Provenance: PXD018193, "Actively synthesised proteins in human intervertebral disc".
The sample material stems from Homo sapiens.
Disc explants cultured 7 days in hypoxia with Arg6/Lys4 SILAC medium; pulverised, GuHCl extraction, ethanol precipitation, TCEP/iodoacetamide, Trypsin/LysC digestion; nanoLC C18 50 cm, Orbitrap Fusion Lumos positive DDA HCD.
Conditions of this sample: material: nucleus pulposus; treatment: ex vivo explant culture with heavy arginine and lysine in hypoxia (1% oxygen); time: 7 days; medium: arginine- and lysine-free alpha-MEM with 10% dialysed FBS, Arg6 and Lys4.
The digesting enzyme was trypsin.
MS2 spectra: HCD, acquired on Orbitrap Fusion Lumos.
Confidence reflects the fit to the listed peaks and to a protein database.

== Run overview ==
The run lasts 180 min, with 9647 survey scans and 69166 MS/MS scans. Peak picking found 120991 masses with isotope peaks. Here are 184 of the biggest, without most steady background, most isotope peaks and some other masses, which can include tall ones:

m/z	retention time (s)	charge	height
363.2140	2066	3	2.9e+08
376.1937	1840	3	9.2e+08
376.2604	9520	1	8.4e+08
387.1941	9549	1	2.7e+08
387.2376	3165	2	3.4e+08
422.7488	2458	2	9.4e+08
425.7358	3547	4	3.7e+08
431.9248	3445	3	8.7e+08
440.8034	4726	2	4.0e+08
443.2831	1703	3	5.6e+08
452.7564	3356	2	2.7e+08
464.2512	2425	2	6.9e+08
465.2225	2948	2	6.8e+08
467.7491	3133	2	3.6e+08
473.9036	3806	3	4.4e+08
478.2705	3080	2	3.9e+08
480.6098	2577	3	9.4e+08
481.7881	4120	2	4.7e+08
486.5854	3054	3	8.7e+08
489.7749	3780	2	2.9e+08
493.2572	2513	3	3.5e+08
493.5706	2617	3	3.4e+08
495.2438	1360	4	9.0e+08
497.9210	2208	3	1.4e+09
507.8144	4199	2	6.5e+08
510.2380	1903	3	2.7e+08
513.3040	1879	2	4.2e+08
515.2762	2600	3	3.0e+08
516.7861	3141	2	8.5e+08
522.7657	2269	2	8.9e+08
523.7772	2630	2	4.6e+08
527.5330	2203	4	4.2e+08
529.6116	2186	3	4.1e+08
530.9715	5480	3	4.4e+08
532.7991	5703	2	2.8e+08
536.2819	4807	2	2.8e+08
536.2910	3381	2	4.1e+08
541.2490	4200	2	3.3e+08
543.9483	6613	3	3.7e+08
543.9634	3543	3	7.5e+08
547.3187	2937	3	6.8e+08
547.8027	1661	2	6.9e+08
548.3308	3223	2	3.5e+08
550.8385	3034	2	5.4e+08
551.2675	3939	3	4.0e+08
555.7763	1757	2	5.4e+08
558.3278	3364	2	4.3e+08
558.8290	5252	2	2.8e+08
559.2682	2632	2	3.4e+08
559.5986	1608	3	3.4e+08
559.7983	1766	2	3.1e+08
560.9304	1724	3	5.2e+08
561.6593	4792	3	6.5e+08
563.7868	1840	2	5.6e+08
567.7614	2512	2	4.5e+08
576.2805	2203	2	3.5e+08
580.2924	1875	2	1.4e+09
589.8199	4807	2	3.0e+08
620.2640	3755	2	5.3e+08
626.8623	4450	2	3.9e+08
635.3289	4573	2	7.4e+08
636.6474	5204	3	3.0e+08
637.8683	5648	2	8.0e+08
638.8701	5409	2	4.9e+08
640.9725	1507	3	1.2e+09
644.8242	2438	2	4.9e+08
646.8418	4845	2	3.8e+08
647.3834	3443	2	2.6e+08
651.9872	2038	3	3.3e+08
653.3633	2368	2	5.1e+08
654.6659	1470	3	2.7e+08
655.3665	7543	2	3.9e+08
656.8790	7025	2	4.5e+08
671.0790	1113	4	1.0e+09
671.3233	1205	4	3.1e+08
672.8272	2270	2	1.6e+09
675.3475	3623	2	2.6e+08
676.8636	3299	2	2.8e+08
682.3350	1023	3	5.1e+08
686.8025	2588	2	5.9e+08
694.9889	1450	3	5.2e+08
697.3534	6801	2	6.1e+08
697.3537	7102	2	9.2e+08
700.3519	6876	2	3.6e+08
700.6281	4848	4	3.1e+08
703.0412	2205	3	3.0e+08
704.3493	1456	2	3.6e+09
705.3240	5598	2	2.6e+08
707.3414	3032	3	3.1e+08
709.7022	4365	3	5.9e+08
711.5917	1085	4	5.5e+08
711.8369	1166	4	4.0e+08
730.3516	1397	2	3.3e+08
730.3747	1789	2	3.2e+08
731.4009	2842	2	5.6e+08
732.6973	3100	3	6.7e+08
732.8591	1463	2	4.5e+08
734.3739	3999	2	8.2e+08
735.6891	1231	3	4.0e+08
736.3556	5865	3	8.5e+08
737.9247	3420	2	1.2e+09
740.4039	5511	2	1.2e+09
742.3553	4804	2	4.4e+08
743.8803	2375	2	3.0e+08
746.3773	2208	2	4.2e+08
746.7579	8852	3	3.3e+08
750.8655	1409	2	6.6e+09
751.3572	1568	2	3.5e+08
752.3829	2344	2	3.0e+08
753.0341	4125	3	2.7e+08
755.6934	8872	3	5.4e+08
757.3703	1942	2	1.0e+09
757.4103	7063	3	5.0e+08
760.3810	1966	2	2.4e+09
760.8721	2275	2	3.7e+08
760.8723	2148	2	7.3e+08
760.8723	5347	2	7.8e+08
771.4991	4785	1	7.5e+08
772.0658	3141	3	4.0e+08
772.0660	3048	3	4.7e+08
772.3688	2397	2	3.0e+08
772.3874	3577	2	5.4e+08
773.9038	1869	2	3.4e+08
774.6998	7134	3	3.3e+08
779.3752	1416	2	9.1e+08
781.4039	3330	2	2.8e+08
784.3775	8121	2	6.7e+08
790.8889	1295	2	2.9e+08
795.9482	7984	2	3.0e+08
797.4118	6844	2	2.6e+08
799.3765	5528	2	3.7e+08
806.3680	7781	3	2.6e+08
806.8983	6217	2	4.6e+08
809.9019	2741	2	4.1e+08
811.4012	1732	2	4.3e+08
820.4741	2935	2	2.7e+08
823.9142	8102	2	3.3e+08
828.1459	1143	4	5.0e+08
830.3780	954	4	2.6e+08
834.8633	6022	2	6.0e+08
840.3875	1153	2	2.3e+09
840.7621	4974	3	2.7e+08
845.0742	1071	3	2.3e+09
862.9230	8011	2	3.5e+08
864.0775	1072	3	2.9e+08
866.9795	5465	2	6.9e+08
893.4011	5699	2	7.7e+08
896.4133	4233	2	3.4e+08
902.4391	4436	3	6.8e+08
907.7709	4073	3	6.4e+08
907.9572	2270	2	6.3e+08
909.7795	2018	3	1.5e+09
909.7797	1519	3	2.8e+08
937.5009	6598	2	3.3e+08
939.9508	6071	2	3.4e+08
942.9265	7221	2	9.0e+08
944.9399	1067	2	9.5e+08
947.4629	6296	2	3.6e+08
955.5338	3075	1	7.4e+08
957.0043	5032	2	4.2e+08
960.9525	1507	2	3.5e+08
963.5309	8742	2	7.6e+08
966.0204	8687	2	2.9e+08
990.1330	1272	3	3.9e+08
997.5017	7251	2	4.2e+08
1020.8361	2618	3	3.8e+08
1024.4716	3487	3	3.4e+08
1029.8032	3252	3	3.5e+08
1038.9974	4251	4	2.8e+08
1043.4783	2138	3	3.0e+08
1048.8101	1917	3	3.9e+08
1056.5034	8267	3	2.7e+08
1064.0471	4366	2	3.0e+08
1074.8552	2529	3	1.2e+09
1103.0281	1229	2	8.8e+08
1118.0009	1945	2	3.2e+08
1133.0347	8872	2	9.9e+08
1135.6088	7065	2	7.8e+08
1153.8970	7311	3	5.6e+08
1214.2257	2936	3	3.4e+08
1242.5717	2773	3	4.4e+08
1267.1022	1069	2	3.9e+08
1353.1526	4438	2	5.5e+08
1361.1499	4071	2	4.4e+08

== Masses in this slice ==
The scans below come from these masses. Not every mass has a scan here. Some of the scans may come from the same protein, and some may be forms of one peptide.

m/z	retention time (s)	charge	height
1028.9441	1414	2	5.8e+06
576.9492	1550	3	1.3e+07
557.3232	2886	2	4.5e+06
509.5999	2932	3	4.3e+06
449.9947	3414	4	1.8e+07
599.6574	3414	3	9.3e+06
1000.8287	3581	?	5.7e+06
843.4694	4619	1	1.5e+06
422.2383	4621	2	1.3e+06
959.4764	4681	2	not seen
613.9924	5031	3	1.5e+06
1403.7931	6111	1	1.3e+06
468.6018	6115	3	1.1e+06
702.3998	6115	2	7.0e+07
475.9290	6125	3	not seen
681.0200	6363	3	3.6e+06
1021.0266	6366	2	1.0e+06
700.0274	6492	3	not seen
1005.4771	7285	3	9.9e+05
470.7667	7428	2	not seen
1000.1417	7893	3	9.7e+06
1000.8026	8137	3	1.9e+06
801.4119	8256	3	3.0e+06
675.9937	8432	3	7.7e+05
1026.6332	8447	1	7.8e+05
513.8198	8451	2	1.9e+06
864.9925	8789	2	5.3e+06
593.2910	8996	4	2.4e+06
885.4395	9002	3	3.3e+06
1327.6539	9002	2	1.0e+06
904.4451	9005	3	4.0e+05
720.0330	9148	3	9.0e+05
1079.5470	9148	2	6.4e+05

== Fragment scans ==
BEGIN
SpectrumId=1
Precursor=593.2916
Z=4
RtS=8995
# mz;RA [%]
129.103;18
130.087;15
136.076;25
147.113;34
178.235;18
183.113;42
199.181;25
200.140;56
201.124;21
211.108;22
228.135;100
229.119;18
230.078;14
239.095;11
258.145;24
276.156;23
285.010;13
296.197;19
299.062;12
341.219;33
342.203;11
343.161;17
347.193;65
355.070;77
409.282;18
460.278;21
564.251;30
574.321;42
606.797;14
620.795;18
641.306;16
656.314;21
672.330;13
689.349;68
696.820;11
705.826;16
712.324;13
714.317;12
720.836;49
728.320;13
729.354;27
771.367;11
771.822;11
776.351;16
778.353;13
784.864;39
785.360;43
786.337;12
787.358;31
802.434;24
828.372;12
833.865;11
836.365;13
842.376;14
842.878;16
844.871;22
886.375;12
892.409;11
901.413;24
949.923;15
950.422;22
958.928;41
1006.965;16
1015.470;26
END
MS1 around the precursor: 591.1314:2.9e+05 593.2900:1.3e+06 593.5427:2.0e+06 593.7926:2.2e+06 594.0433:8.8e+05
Proposed sequence: LNLLDLDYELAEQLDNIAEK + a calcium ion in place of two protons (+37.947 Da) (site open)
Estimated confidence: 90%
Annotated peaks: b2+ 228.135, y6+ 689.349, y3+ 347.193, a2+ 200.140, y5+ 574.321, y16++ 958.928, y1+ 147.113, b3+ 341.219, y13++ 787.358, y17++ 1015.470, Imm-Y 136.076, y15++ 901.413, y2-H2O+ 258.145, y7+ 802.434, y2+ 276.156, b2-NH3+ 211.108, y16-NH3++ 950.422, y14++ 844.871, y4+ 460.278, int LD-CO 201.124, y1-H2O+ 129.103, int LD 229.119, int LDN 343.161, y17-NH3++ 1006.965, y12++ 705.826, y1-NH3+ 130.087, y16-H2O++ 949.923, int DN 230.078, y14-NH3++ 836.365, y13-H2O++ 778.353, y15-H2O++ 892.409, int LLD 342.203, y12-H2O++ 696.820

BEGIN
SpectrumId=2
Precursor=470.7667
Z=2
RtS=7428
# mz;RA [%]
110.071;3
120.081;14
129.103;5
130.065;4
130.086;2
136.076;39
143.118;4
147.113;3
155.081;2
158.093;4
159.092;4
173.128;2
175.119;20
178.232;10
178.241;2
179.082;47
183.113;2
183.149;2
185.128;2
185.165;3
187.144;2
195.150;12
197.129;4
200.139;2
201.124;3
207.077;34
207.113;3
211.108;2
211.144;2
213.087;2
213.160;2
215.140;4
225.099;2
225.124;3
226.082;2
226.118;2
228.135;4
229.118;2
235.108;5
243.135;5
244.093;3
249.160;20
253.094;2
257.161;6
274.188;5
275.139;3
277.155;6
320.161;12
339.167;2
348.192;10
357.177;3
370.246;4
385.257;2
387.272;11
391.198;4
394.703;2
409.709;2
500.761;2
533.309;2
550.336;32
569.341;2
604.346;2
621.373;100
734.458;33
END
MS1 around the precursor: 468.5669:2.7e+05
Proposed sequence: (carb)-YIAYLVR
Estimated confidence: 85%
Annotated peaks: y5+ 621.373, a1+ 179.082, Imm-Y 136.076, b1+ 207.077, y6+ 734.458, y4+ 550.336, int YL-CO 249.160, y1+ 175.119, b2+ 320.161, y3+ 387.272, int IAY 348.192, y2-NH3+ 257.161, int YL 277.155, y2+ 274.188, int AY 235.108, y1-NH3+ 158.093, b3+ 391.198, y3-NH3+ 370.246, int LV-CO 185.165, int AY-CO 207.113, y4-NH3+ 533.309, int LV 213.160, int IA 185.128, y5-NH3+ 604.346

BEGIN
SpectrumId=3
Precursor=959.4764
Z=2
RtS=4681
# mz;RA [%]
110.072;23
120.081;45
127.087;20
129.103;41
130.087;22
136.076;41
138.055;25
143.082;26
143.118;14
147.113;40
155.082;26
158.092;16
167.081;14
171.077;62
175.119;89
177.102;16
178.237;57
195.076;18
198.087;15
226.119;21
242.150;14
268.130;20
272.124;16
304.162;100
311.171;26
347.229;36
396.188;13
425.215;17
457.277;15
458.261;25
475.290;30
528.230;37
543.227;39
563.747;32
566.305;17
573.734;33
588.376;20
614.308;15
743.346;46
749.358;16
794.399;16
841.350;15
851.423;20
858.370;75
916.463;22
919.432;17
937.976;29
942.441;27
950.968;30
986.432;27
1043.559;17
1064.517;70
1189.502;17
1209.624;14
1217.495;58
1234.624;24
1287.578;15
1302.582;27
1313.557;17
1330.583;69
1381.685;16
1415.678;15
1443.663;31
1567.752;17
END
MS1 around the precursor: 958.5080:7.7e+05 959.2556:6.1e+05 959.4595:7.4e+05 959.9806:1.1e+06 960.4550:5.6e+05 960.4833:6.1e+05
Proposed sequence: (carb)-GNRGDSIDQC(cam)ALIQSIK
Estimated confidence: 45%
Annotated peaks: b8+ 858.370, b12+ 1330.583, b11+ 1217.495, b7+ 743.346, y1-H2O+ 129.103, y1+ 147.113, b5+ 543.227, y3+ 347.229, b10++ 573.734, b13+ 1443.663, p-NH3++ 950.968, y4+ 475.290, a12+ 1302.582, b9+ 986.432, y4-NH3+ 458.261, y1-NH3+ 130.087, y5+ 588.376, a11+ 1189.502, b12-NH3+ 1313.557, y9-NH3+ 1043.559, a13+ 1415.678, y4-H2O+ 457.277, b8-NH3+ 841.350

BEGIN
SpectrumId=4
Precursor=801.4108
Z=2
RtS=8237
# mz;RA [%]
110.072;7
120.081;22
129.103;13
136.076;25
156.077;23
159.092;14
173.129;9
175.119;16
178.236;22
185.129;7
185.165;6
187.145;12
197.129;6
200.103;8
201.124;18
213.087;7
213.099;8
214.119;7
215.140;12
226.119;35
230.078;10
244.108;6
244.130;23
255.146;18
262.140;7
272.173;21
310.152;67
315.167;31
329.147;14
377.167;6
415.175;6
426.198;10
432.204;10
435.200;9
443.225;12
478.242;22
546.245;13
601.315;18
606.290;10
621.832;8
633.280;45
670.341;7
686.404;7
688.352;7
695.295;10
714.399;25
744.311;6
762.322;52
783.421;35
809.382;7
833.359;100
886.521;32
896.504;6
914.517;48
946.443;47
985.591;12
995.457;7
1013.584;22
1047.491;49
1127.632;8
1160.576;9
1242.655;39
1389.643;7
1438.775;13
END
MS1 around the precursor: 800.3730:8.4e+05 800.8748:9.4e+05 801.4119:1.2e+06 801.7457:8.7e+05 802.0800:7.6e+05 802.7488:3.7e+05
Proposed sequence: IVNDLTIAESNC(cam)PR
Estimated confidence: 90%
Annotated peaks: y7+ 833.359, y6+ 762.322, y9+ 1047.491, y8+ 946.443, y5+ 633.280, y2+ 272.173, y2-NH3+ 255.146, y1+ 175.119, int VND 329.147, y4+ 546.245, y3+ 432.204, y10+ 1160.576, y12+ 1389.643, y3-NH3+ 415.175, y6-H2O+ 744.311, a2+ 185.165

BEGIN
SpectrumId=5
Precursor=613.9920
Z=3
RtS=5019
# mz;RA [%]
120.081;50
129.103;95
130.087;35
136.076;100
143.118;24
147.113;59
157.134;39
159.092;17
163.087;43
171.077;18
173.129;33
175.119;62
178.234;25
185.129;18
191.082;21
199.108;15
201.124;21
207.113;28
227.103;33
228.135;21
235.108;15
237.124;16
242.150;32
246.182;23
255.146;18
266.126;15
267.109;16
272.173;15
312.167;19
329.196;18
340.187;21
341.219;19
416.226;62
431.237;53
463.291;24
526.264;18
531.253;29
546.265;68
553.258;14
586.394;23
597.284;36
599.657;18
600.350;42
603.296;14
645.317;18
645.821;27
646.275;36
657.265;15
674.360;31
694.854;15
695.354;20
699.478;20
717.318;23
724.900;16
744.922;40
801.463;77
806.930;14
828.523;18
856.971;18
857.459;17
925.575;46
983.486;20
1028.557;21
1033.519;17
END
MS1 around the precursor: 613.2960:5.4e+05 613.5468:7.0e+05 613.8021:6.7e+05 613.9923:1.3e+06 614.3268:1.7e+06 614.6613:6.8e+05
Proposed sequence: (carb)-FDEHQSKPEILNLVK
Estimated confidence: 45%
Could also be: FDEHQSK(carb)PEILNLVK [40%]
The doubt is over which residue is modified.
Annotated peaks for the first candidate: y1-H2O+ 129.103, y1+ 147.113, Imm-F 120.081, y8+ 925.575, a1+ 163.087, y1-NH3+ 130.087, y8++ 463.291, y2+ 246.182, y5+ 586.394, b1+ 191.082, y6+ 699.478, y7+ 828.523

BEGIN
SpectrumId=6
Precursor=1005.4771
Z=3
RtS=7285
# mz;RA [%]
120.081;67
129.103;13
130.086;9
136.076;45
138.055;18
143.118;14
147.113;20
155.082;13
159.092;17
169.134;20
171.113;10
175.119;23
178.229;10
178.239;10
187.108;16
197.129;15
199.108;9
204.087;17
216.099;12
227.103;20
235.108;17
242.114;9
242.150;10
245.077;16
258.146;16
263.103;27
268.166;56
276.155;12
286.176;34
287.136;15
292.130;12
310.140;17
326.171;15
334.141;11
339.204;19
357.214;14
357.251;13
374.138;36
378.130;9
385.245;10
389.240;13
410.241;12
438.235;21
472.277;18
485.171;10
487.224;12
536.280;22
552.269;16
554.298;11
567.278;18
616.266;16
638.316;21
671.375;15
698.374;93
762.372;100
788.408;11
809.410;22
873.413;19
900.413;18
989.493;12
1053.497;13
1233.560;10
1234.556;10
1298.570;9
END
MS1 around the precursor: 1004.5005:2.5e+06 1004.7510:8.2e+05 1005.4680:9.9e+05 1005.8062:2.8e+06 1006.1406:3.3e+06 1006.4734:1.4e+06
Proposed sequence: VSVVANTPSGPVEAFDFDEYQPEM(ox)LEK
Estimated confidence: 35%
Annotated peaks: y6+ 762.372, y6-CH4SO+ 698.374, Imm-F 120.081, b3-H2O+ 268.166, Imm-Y 136.076, int PEM(ox) 374.138, b3+ 286.176, y4+ 536.280, int PSGPV 438.235, y1+ 147.113, int PSGPVE 567.278, y4-CH4SO+ 472.277, b2+ 187.108, y2-H2O+ 258.146, int PEM(ox)LE 616.266, int PVE 326.171, int ANT 287.136, b7+ 671.375, int SVVA 357.214, y1-H2O+ 129.103, a4+ 357.251, y8+ 1053.497, y3+ 389.240, int PEM(ox)L 487.224, y2+ 276.155, y8-CH4SO+ 989.493, int AFD 334.141, y10-CH4SO+ isotope 1234.556, b4+ 385.245, y10-CH4SO+ 1233.560, int DFD 378.130, y1-NH3+ 130.086, int PSG 242.114

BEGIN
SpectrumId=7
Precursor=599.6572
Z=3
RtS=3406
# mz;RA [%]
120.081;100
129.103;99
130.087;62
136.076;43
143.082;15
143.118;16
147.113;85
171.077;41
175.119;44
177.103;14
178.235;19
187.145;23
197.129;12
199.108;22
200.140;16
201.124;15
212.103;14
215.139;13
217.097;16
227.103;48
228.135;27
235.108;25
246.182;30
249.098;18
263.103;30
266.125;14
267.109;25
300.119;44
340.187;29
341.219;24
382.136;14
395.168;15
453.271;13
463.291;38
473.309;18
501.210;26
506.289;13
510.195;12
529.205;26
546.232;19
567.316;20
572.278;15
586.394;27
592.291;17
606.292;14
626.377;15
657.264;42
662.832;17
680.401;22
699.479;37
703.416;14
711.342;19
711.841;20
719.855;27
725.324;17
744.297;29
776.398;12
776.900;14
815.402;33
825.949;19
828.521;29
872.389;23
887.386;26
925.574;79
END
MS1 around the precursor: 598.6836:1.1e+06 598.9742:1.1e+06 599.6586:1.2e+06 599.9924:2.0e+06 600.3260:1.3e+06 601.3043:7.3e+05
Proposed sequence: FDEHQSKPEILNLVK
Estimated confidence: 99%
Annotated peaks: Imm-F 120.081, y1-H2O+ 129.103, y1+ 147.113, y8+ 925.574, y1-NH3+ 130.087, int PE 227.103, b5+ 657.264, y8++ 463.291, y6+ 699.479, b2+ 263.103, y2+ 246.182, b6+ 744.297, int PEI 340.187, y7+ 828.521, b12++ 719.855, y5+ 586.394, int LN 228.135, b4+ 529.205, a4+ 501.210, int EH 267.109, a2+ 235.108, int ILN 341.219, b7+ 872.389, int PEILNL 680.401, int PE-CO 199.108, b12-NH3++ isotope 711.841, int PEILN 567.316, b12-NH3++ 711.342, int EH-H2O 249.098, y4+ 473.309, b11++ 662.832, int LN-CO 200.140, int EHQ 395.168, int HQ 266.125, b13++ isotope 776.900, int DEH 382.136, b10++ 606.292, y12++ 703.416, int PEIL 453.271, b13++ 776.398, int DEHQ 510.195

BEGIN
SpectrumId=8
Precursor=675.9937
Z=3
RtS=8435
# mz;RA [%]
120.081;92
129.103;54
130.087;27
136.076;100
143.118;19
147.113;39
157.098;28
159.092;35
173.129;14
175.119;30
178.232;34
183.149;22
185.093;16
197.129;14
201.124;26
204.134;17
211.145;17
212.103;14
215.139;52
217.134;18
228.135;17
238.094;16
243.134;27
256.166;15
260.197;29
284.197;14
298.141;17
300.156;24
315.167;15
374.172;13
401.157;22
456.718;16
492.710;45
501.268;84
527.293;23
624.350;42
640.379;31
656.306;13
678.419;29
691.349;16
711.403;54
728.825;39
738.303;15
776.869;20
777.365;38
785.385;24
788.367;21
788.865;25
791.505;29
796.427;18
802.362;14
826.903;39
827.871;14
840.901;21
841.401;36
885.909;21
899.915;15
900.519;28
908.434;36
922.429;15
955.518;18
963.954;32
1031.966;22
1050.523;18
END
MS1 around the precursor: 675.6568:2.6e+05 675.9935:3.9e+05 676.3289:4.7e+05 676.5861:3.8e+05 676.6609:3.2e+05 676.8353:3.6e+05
Proposed sequence: VGVVQFSNDVFPEFYLK and a calcium ion in place of two protons (+37.947 Da), position not fixed by the fragments
Estimated confidence: 40%
Annotated peaks: Imm-Y 136.076, Imm-F 120.081, a2+ 129.103, y1+ 147.113, y16++ 963.954, y2+ 260.197, b2+ 157.098, y1-NH3+ 130.087, y14++ 885.909, y6+ 796.427, b3+ 256.166, int FPE 374.172

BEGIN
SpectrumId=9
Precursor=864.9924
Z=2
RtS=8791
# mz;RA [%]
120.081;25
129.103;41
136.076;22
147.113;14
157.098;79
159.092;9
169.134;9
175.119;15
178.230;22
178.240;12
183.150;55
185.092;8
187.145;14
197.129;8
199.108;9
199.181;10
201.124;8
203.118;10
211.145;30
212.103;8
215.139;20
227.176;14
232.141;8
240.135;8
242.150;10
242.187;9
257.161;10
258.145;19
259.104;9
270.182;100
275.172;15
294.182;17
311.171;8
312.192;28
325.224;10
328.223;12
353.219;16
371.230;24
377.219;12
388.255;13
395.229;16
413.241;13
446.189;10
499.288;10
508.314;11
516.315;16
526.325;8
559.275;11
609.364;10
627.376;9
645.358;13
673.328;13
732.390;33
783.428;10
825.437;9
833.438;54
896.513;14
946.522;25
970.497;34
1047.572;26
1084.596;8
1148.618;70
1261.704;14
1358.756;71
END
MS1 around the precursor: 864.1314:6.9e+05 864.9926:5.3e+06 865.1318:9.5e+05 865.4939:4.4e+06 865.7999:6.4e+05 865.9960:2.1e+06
Proposed sequence: (carb)-LLTPITTLTSEQIQK
Estimated confidence: 90%
Annotated peaks: b2+ 270.182, b1+ 157.098, y12+ 1358.756, y10+ 1148.618, int PI-CO 183.150, y7+ 833.438, a1+ 129.103, y6+ 732.390, int PI 211.145, int LTP 312.192, y9+ 1047.572, y8+ 946.522, b3+ 371.230, int LT 215.139, y2-NH3+ 258.145, int LTP-H2O 294.182, b3-H2O+ 353.219, y4+ 516.315, y2+ 275.172, int LT-CO 187.145, y11+ 1261.704, y1+ 147.113, y3+ 388.255, int TPIT 413.241, y5+ 645.358, int QI 242.150, int TSEQ 446.189, y2-H2O+ 257.161, y4-NH3+ 499.288, int PITTLT 627.376, a2+ 242.187, int TP 199.108, int PITTL 526.325, int LT-H2O 197.129

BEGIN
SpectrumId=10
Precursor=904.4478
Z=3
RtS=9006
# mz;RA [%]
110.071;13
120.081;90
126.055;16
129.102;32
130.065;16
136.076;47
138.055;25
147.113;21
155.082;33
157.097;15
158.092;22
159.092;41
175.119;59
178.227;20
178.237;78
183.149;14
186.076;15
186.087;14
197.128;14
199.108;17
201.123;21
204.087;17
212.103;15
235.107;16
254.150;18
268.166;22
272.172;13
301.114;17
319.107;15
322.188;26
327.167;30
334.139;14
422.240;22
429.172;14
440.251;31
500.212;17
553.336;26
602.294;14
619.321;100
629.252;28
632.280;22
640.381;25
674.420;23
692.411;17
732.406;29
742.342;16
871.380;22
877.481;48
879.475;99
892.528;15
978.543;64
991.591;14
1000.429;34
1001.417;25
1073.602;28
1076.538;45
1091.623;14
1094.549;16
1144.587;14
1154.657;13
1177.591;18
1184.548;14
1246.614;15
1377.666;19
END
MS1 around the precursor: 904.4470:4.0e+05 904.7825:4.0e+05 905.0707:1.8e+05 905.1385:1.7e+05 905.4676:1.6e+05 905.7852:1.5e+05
Proposed sequence: (cam)-GADQAELEEIAFDSSLVFIPAEFR
Estimated confidence: 70%
Annotated peaks: y5+ 619.321, y7+ 879.475, Imm-F 120.081, y8+ 978.543, y1+ 175.119, b9+ 1000.429, y6+ 732.406, b6+ 629.252, y2+ 322.188, b8+ 871.380, a2+ 158.092, int SL 201.123, b5+ 500.212, b3+ 301.114, b7+ 742.342, y5-NH3+ 602.294, y9+ 1091.623, b2+ 186.087, b11+ 1184.548, int AFD 334.139, b4+ 429.172

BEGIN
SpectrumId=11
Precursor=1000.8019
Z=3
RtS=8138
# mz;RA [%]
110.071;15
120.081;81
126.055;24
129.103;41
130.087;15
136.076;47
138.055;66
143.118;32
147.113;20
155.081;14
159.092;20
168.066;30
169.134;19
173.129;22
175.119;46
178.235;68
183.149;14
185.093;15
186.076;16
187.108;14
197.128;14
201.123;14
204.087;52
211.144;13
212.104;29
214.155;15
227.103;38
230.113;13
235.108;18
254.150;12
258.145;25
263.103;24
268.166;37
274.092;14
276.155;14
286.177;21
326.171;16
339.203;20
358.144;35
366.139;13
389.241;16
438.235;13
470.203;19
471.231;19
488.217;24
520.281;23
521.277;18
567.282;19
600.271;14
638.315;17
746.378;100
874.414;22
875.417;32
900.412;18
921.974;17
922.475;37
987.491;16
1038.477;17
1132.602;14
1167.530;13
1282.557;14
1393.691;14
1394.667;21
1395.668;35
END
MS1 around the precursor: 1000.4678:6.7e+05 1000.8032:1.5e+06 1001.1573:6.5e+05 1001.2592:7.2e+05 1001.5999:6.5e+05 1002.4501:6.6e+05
Proposed sequence: VSVVANTPSGPVEAFDFDEYQ(deam)PEMLEK with an M+1 precursor
Estimated confidence: 85%
Annotated peaks: y6+ 746.378, Imm-F 120.081, Imm-Y 136.076, y1-H2O+ 129.103, b3-H2O+ 268.166, int PEM 358.144, y7+ 875.417, y2-H2O+ 258.145, y4+ 520.281, b3+ 286.177, y1+ 147.113, int PEML 471.231, int PSGPVE 567.282, y8+ 1038.477, int PVE 326.171, y3+ 389.241, y1-NH3+ 130.087, y2+ 276.155, y10+ 1282.557, int PEMLE 600.271, b2+ 187.108, y9+ 1167.530, int PSGPV 438.235, int GPV 254.150

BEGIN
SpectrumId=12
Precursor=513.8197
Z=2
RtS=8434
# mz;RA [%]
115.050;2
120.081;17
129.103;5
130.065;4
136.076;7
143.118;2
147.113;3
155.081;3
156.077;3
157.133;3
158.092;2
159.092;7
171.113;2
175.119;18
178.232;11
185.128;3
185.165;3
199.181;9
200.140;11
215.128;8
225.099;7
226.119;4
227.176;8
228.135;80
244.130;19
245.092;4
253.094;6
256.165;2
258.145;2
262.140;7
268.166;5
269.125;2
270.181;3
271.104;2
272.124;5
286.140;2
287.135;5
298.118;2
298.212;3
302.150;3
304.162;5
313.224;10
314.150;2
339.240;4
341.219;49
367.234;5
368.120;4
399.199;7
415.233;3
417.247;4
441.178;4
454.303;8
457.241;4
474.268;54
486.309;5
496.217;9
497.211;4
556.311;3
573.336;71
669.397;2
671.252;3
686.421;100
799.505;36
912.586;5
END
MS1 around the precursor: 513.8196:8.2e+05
Proposed sequence: (carb)-ALILVGLER
Estimated confidence: 90%
Annotated peaks: y6+ 686.421, b2+ 228.135, y5+ 573.336, y4+ 474.268, b3+ 341.219, y7+ 799.505, y1+ 175.119, a2+ 200.140, a3+ 313.224, int LI-CO 199.181, b4+ 454.303, int LI 227.176, y8+ 912.586, y2-NH3+ 287.135, y2+ 304.162, y3+ 417.247, y4-NH3+ 457.241, y5-NH3+ 556.311, int LVG 270.181, y6-NH3+ 669.397, int GL 171.113, y1-NH3+ 158.092, b1+ 115.050, int GL-CO 143.118

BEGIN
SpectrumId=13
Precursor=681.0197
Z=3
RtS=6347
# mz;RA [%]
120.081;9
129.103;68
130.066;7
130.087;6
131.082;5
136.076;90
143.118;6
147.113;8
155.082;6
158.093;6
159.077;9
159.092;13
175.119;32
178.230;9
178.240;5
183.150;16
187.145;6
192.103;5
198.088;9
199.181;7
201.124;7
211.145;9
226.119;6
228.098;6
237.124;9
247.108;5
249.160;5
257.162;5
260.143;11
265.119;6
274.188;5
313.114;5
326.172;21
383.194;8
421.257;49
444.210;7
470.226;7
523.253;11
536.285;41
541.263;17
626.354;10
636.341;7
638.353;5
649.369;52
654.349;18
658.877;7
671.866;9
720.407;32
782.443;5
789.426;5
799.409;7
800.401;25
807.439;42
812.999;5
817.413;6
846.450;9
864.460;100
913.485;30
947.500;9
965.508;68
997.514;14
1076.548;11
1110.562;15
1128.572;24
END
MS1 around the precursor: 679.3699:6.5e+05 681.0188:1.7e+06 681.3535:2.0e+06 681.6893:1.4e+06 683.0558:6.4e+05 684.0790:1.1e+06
Proposed sequence: MKPLDGSALYTGSALDFVR
Estimated confidence: 98%
Annotated peaks: y8+ 864.460, Imm-Y 136.076, y9+ 965.508, y5+ 649.369, y3+ 421.257, y7+ 807.439, y4+ 536.285, y1+ 175.119, y6+ 720.407, b9+ 913.485, b8+ 800.401, y10+ 1128.572, int PLD 326.172, int PLDGSA 541.263, int PL-CO 183.150, y10-H2O+ 1110.562, b10+ 1076.548, b2+ 260.143, Imm-F 120.081, int SA 159.077, y9-H2O+ 947.500, y8-H2O+ 846.450, int YT-CO 237.124, int PL 211.145, int PLDG 383.194, int PLDGS 470.226, int YT 265.119, y1-NH3+ 158.093, y2-NH3+ 257.162, int YT-H2O 247.108, y2+ 274.188, y7-H2O+ 789.426, int SA-CO 131.082

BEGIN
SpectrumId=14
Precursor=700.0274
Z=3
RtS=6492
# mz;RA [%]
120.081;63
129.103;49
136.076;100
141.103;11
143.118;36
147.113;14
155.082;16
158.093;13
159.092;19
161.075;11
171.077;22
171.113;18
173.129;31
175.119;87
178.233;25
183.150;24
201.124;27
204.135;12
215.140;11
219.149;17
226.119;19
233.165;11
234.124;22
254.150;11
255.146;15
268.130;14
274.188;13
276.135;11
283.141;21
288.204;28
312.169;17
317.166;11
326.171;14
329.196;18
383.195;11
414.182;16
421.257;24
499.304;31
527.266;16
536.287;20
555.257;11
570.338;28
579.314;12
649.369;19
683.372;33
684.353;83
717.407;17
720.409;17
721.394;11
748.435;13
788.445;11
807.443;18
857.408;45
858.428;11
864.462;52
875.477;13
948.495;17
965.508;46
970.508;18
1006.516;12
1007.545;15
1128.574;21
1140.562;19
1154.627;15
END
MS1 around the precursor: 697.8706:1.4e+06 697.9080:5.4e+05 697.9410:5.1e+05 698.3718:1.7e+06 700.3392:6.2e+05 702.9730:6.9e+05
Relative to scan 13, the neutral mass is about 57.02 Da heavier. The peaks in common include scan 13's y3+, y4+, y5+, y6+, y7+, y8+, y9+ and y10+. Shifted by that mass: that scan's b2+ to 317.166, b9+ to 970.508.
Proposed sequence: (cam)-MKPLDGSALYTGSALDFVR
Estimated confidence: 70%
Annotated peaks: Imm-Y 136.076, y1+ 175.119, Imm-F 120.081, y8+ 864.462, y9+ 965.508, y3+ 421.257, y10+ 1128.574, y4+ 536.287, y5+ 649.369, y7+ 807.443, b9+ 970.508, y6+ 720.409, b4-H2O++ 255.146, int PLD 326.171, y2+ 274.188, y1-NH3+ 158.093, int PLDG 383.195, b2+ 317.166, a1+ 161.075

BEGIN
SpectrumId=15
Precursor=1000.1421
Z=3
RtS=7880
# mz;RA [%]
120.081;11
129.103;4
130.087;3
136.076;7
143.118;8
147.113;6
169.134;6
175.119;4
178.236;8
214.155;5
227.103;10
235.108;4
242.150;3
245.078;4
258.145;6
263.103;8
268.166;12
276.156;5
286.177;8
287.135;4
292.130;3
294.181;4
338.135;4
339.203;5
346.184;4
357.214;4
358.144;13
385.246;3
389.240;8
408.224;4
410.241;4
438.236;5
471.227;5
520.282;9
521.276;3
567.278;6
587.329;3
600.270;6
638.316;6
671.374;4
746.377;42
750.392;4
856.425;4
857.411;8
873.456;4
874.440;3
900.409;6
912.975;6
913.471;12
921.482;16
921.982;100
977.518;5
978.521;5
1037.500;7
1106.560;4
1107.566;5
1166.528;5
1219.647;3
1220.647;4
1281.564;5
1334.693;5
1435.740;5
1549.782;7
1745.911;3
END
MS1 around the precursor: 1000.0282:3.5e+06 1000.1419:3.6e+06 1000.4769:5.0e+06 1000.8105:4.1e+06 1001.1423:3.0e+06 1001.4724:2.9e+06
Proposed sequence: VSVVANTPSGPVEAFDFDEYQPEMLEK
Estimated confidence: 90%
Annotated peaks: y6+ 746.377, int PEM 358.144, b3-H2O+ 268.166, Imm-F 120.081, y4+ 520.282, y7-NH3+ 857.411, y3+ 389.240, b3+ 286.177, Imm-Y 136.076, y8+ 1037.500, int PSGPVE 567.278, y2-H2O+ 258.145, int PEMLE 600.270, y1+ 147.113, y2+ 276.156, y10+ 1281.564, int PEML 471.227, int PSGPV 438.236, y7-H2O+ 856.425, int ANT 287.135, b7+ 671.374, y1-H2O+ 129.103, int SVVA 357.214, y7+ 874.440, y1-NH3+ 130.087, b4+ 385.246

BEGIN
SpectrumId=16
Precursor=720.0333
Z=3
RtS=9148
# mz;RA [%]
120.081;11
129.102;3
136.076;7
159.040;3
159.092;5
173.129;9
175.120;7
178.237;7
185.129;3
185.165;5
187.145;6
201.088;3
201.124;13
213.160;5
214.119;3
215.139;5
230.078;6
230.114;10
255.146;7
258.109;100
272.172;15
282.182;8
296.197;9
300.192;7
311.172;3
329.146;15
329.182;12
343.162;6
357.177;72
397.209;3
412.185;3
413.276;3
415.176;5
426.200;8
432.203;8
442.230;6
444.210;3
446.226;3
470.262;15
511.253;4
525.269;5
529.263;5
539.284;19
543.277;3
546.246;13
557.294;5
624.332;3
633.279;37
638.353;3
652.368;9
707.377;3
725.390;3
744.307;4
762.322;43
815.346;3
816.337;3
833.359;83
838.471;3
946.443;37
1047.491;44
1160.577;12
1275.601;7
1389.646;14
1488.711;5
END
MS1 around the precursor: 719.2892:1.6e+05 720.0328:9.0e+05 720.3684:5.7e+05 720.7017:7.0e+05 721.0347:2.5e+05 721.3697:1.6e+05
Relative to scan 4, the neutral mass is about 556.27 Da heavier. Shared peaks include that scan's y4+, y5+, y6+, y7+, y8+, y9+, y10+ and y12+.
Proposed sequence: (carb)-DVVLSIVNDLTIAESNC(cam)PR
Estimated confidence: 90%
Annotated peaks: b2+ 258.109, y7+ 833.359, b3+ 357.177, y9+ 1047.491, y6+ 762.322, y5+ 633.279, y8+ 946.443, b5-H2O+ 539.284, b4+ 470.262, y2+ 272.172, int VND 329.146, y12+ 1389.646, y4+ 546.246, int LS 201.124, y10+ 1160.577, a3+ 329.182, a2+ 230.114, b6-H2O+ 652.368, int LS-CO 173.129, int VLS-H2O 282.182, y3+ 432.203, y11+ 1275.601, int VLS 300.192, y2-NH3+ 255.146, y1+ 175.120, int LT-CO 187.145, int NDL 343.162, int ND 230.078, int IVND 442.230, b5+ 557.294, y13+ 1488.711, y3-NH3+ 415.176, int VL-CO 185.165, int VL 213.160, int LT 215.139, y6-H2O+ 744.307, b1+ 159.040, y7-H2O+ 815.346, int VN 214.119, int NDLT 444.210, y7-NH3+ 816.337, int IA 185.129, int VLSI 413.276, int AE 201.088

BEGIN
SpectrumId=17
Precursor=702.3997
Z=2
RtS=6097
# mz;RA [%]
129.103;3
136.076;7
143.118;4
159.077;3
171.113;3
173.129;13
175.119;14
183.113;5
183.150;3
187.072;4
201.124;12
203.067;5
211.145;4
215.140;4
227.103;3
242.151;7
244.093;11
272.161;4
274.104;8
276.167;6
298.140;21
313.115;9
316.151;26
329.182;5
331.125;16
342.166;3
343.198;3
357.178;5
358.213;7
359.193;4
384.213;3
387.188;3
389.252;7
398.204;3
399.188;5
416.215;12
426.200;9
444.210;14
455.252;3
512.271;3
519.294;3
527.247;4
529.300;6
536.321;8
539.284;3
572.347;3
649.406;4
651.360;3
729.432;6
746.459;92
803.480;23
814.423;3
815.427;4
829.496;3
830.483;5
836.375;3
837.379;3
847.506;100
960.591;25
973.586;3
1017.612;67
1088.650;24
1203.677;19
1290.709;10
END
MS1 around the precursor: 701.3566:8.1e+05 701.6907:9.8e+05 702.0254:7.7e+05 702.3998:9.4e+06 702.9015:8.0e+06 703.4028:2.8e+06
Proposed sequence: LSDAGITPLFLTR
Estimated confidence: 99%
Annotated peaks: y7+ 847.506, y6+ 746.459, y9+ 1017.612, b3+ 316.151, y8+ 960.591, y10+ 1088.650, b3-H2O+ 298.140, y11+ 1203.677, int SDAG 331.125, b5+ 444.210, y1+ 175.119, a2+ 173.129, a5+ 416.215, b2+ 201.124, int DAG 244.093, y12+ 1290.709, b5-H2O+ 426.200, y4+ 536.321, int SDA 274.104, int AGI 242.151, int PLF 358.213, y3+ 389.252, y6-NH3+ 729.432, y2+ 276.167, b2-H2O+ 183.113, int DAGI 357.178, int SD 203.067, y7-NH3+ 830.483, int IT 215.140, int GIT 272.161, int PL 211.145, a4+ 359.193, y5+ 649.406, int GI-CO 143.118, int DA 187.072, y7-H2O+ 829.496, int PLFLT 572.347, int PL-CO 183.150, b4+ 387.188, int GI 171.113, int DA-CO 159.077, int AGIT 343.198, b6-H2O+ 539.284, y4-NH3+ 519.294

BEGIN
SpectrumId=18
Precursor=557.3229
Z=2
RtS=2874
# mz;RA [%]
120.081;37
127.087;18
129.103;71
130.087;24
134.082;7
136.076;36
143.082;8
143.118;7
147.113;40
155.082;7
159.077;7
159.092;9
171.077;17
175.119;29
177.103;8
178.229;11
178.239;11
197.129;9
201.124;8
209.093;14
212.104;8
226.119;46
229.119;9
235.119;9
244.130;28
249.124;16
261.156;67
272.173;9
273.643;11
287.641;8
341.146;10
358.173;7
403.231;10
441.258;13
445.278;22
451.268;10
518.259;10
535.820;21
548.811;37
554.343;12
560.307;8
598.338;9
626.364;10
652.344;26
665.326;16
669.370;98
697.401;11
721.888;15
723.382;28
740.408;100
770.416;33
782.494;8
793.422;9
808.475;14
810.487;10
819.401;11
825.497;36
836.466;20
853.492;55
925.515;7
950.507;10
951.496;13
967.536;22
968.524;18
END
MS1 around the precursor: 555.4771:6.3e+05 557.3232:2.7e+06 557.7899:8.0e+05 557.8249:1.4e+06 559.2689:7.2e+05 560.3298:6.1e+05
Proposed sequence: (carb)-RQIIDAINK
Estimated confidence: 70%
Annotated peaks: b6+ 740.408, b5+ 669.370, y1-H2O+ 129.103, y2+ 261.156, b7+ 853.492, y1+ 147.113, p-NH3++ 548.811, a7+ 825.497, y2-NH3+ 244.130, b6-NH3+ 723.382, b5-NH3+ 652.344, y1-NH3+ 130.087, b8+ 967.536, y4+ 445.278, b7-NH3+ 836.466, b3+ 441.258, b4+ 554.343, b8-NH3+ 950.507, int ID 229.119, y5+ 560.307, int ID-CO 201.124

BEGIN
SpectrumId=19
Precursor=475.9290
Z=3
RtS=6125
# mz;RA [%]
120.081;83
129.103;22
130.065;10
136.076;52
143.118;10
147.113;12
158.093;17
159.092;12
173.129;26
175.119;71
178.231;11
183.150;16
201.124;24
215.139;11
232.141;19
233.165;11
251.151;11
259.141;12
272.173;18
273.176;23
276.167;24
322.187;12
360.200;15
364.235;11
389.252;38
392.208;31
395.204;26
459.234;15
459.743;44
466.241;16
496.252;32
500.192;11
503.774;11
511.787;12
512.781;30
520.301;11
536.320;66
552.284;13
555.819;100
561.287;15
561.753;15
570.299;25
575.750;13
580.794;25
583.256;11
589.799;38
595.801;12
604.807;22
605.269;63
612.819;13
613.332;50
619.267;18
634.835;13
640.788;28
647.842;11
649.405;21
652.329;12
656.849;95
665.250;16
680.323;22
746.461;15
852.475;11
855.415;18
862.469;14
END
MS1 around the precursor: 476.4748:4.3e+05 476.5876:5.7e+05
Proposed sequence: no reliable match

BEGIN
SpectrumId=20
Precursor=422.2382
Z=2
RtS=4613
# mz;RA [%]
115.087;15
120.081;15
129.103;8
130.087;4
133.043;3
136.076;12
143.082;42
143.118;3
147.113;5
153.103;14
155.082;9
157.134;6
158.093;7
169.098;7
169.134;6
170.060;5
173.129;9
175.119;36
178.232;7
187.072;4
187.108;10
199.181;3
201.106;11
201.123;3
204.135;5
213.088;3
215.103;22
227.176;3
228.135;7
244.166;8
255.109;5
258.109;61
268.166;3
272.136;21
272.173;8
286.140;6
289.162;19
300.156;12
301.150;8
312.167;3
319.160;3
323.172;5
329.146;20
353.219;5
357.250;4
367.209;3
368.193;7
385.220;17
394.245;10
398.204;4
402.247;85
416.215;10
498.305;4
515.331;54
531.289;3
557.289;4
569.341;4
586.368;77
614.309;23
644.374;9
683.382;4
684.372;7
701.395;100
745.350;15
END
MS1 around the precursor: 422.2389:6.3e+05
Proposed sequence: (carb)-VDAILNR
Estimated confidence: 90%
Annotated peaks: y6+ 701.395, y3+ 402.247, y5+ 586.368, b2+ 258.109, y4+ 515.331, b1+ 143.082, y1+ 175.119, y2-NH3+ 272.136, b3+ 329.146, y2+ 289.162, y3-NH3+ 385.220, a1+ 115.087, int DAI 300.156, a3+ 301.150, y6-NH3+ 684.372, y1-NH3+ 158.093, int LN 228.135, y4-NH3+ 498.305, int DA 187.072, y6-H2O+ 683.382, y5-NH3+ 569.341, int IL-CO 199.181, int IL 227.176

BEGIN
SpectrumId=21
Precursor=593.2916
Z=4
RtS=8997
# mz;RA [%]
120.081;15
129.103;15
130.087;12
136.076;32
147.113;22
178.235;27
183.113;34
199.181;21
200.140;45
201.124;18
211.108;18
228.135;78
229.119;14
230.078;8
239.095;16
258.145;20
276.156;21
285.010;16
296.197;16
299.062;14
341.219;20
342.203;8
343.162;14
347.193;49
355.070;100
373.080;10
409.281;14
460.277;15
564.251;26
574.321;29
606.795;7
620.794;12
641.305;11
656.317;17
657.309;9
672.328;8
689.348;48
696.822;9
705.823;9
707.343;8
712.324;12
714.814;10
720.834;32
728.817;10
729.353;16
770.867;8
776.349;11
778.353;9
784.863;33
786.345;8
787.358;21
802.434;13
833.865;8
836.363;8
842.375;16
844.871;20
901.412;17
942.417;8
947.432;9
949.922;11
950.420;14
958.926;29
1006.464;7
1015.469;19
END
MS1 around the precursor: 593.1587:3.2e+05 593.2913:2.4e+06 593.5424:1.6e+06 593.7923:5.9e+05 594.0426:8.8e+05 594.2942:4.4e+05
Proposed sequence: no confident match

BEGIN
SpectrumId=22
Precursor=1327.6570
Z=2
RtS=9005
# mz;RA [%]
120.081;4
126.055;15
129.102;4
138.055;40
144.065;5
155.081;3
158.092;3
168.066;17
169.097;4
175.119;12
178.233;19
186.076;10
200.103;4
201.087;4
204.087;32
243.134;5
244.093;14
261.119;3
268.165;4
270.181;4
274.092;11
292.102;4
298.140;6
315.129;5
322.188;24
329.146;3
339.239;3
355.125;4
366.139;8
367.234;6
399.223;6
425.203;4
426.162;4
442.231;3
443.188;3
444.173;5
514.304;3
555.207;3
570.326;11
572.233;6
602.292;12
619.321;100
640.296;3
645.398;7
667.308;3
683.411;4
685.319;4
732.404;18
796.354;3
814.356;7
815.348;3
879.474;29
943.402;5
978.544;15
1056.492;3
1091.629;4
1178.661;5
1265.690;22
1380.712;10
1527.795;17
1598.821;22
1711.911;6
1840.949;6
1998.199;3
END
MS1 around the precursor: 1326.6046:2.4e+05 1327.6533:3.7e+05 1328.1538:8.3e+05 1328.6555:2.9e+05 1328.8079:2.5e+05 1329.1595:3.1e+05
Proposed sequence: GADQAELEEIAFDSSLVFIPAEFR
Estimated confidence: 99%
Annotated peaks: y5+ 619.321, y7+ 879.474, y2+ 322.188, y11+ 1265.690, y14+ 1598.821, y6+ 732.404, y13+ 1527.795, y8+ 978.544, b3+ 244.093, y5-NH3+ 602.292, y1+ 175.119, y12+ 1380.712, b8+ 814.356, y15+ 1711.911, y16+ 1840.949, int PAE 298.140, b6+ 572.233, int ADQ 315.129, y10+ 1178.661, int DQAE 444.173, b9+ 943.402, int EL 243.134, b5-NH3+ 426.162, Imm-F 120.081, b7+ 685.319, int QA 200.103, int PA 169.097, b4-NH3+ 355.125, y9+ 1091.629, int AE 201.087, b5+ 443.188, y1-NH3+ 158.092, b8-H2O+ 796.354, int QAE 329.146, b6-NH3+ 555.207, int QAEL 442.231, b7-H2O+ 667.308, b10+ 1056.492

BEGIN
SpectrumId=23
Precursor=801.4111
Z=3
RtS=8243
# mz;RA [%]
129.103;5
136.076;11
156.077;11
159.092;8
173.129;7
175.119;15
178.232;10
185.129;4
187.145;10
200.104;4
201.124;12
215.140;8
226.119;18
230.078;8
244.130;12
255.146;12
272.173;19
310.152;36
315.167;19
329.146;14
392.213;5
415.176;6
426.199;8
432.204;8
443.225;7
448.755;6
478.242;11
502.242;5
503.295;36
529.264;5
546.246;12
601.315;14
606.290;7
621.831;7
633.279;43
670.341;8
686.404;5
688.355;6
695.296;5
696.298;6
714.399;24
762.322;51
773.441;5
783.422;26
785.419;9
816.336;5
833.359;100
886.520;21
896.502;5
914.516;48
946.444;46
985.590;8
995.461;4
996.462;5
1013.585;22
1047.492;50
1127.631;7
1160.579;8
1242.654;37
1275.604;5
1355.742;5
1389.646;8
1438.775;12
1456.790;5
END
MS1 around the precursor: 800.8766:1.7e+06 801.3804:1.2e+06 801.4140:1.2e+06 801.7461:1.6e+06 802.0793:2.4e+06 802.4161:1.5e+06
Against scan 4, the neutral mass is about 800.40 Da heavier. The two peak together, so the shorter may have broken off the longer in the ion source. Shared peaks include that scan's y4+, y5+, y6+, y7+, y8+, y9+, y10+ and y12+.
Proposed sequence: MRDVVLSIVNDLTIAESNC(cam)PR
Estimated confidence: 99%
Annotated peaks: y7+ 833.359, y6+ 762.322, y9+ 1047.492, b8+ 914.516, y8+ 946.444, y5+ 633.279, b11+ 1242.654, b7-H2O+ 783.422, b6+ 714.399, b9+ 1013.585, a8+ 886.520, y2+ 272.173, y1+ 175.119, int VND 329.146, b5+ 601.315, y2-NH3+ 255.146, y4+ 546.246, b13-H2O+ 1438.775, int LS 201.124, int LT-CO 187.145, y12+ 1389.646, int ND 230.078, int LT 215.140, y3+ 432.204, a9+ 985.590, y10+ 1160.579, b10+ 1127.631, int LS-CO 173.129, b11++ 621.831, y3-NH3+ 415.176, b8-H2O++ 448.755, y7-NH3+ 816.336, y11+ 1275.604, b7-H2O++ 392.213, a6+ 686.404, b8-H2O+ 896.502, b12+ 1355.742, b13+ 1456.790, b4+ 502.242, int IA 185.129

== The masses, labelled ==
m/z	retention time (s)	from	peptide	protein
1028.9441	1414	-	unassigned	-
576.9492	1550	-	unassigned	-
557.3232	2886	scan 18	(carb)-RQIIDAINK (uncertain)	COL6A3, if the peptide is right
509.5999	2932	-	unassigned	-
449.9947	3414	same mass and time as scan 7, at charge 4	FDEHQSKPEILNLVK	COL6A3
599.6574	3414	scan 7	FDEHQSKPEILNLVK	COL6A3
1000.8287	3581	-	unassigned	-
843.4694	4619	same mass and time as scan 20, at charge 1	(carb)-VDAILNR	COL6A3
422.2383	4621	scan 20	(carb)-VDAILNR	COL6A3
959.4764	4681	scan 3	(carb)-GNRGDSIDQC(cam)ALIQSIK (only a guess)	COL6A3, if the peptide is right
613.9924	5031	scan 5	(carb)-FDEHQSKPEILNLVK (site uncertain)	COL6A3
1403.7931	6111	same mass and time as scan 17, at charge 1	LSDAGITPLFLTR	COL6A3
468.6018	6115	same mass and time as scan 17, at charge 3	LSDAGITPLFLTR	COL6A3
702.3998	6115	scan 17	LSDAGITPLFLTR	COL6A3
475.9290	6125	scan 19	unassigned	-
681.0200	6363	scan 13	MKPLDGSALYTGSALDFVR	COL6A3
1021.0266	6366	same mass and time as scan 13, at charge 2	MKPLDGSALYTGSALDFVR	COL6A3
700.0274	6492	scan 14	(cam)-MKPLDGSALYTGSALDFVR (uncertain)	COL6A3, if the peptide is right
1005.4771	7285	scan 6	VSVVANTPSGPVEAFDFDEYQPEM(ox)LEK (only a guess)	COL6A3, if the peptide is right
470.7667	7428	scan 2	(carb)-YIAYLVR	COL6A3
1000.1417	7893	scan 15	VSVVANTPSGPVEAFDFDEYQPEMLEK	COL6A3
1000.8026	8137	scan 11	VSVVANTPSGPVEAFDFDEYQ(deam)PEMLEK with an M+1 precursor	COL6A3
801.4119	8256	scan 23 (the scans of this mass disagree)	MRDVVLSIVNDLTIAESNC(cam)PR	COL6A3
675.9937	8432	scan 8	VGVVQFSNDVFPEFYLK + a calcium ion in place of two protons (+37.947 Da) (site open) (only a guess)	COL6A3, if the peptide is right
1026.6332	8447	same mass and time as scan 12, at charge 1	(carb)-ALILVGLER	COL6A3
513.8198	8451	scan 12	(carb)-ALILVGLER	COL6A3
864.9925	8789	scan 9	(carb)-LLTPITTLTSEQIQK	COL6A3
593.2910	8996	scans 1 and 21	LNLLDLDYELAEQLDNIAEK with a calcium ion in place of two protons (+37.947 Da) (unlocalised)	COL6A3
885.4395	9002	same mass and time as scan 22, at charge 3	GADQAELEEIAFDSSLVFIPAEFR	COL6A3
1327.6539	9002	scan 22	GADQAELEEIAFDSSLVFIPAEFR	COL6A3
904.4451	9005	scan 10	(cam)-GADQAELEEIAFDSSLVFIPAEFR (uncertain)	COL6A3, if the peptide is right
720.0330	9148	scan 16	(carb)-DVVLSIVNDLTIAESNC(cam)PR	COL6A3
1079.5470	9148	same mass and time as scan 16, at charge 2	(carb)-DVVLSIVNDLTIAESNC(cam)PR	COL6A3

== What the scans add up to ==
- Scans 1, 2, 4, 5, 7, 9, 11, 12, 13, 15, 16, 17, 20, 22 and 23: 13 peptides of Collagen alpha-3(VI) chain (COL6A3, P12111). These scans cover residues 515-533, 586-609, 890-904, 1404-1418, 1862-1868, 1887-1913, 1976-1984, 2008-2027, 2421-2441, 2533-2545 and 2641-2647 of its 3177 residues. Scans 3, 6, 8, 10, 14 and 18 may belong here too.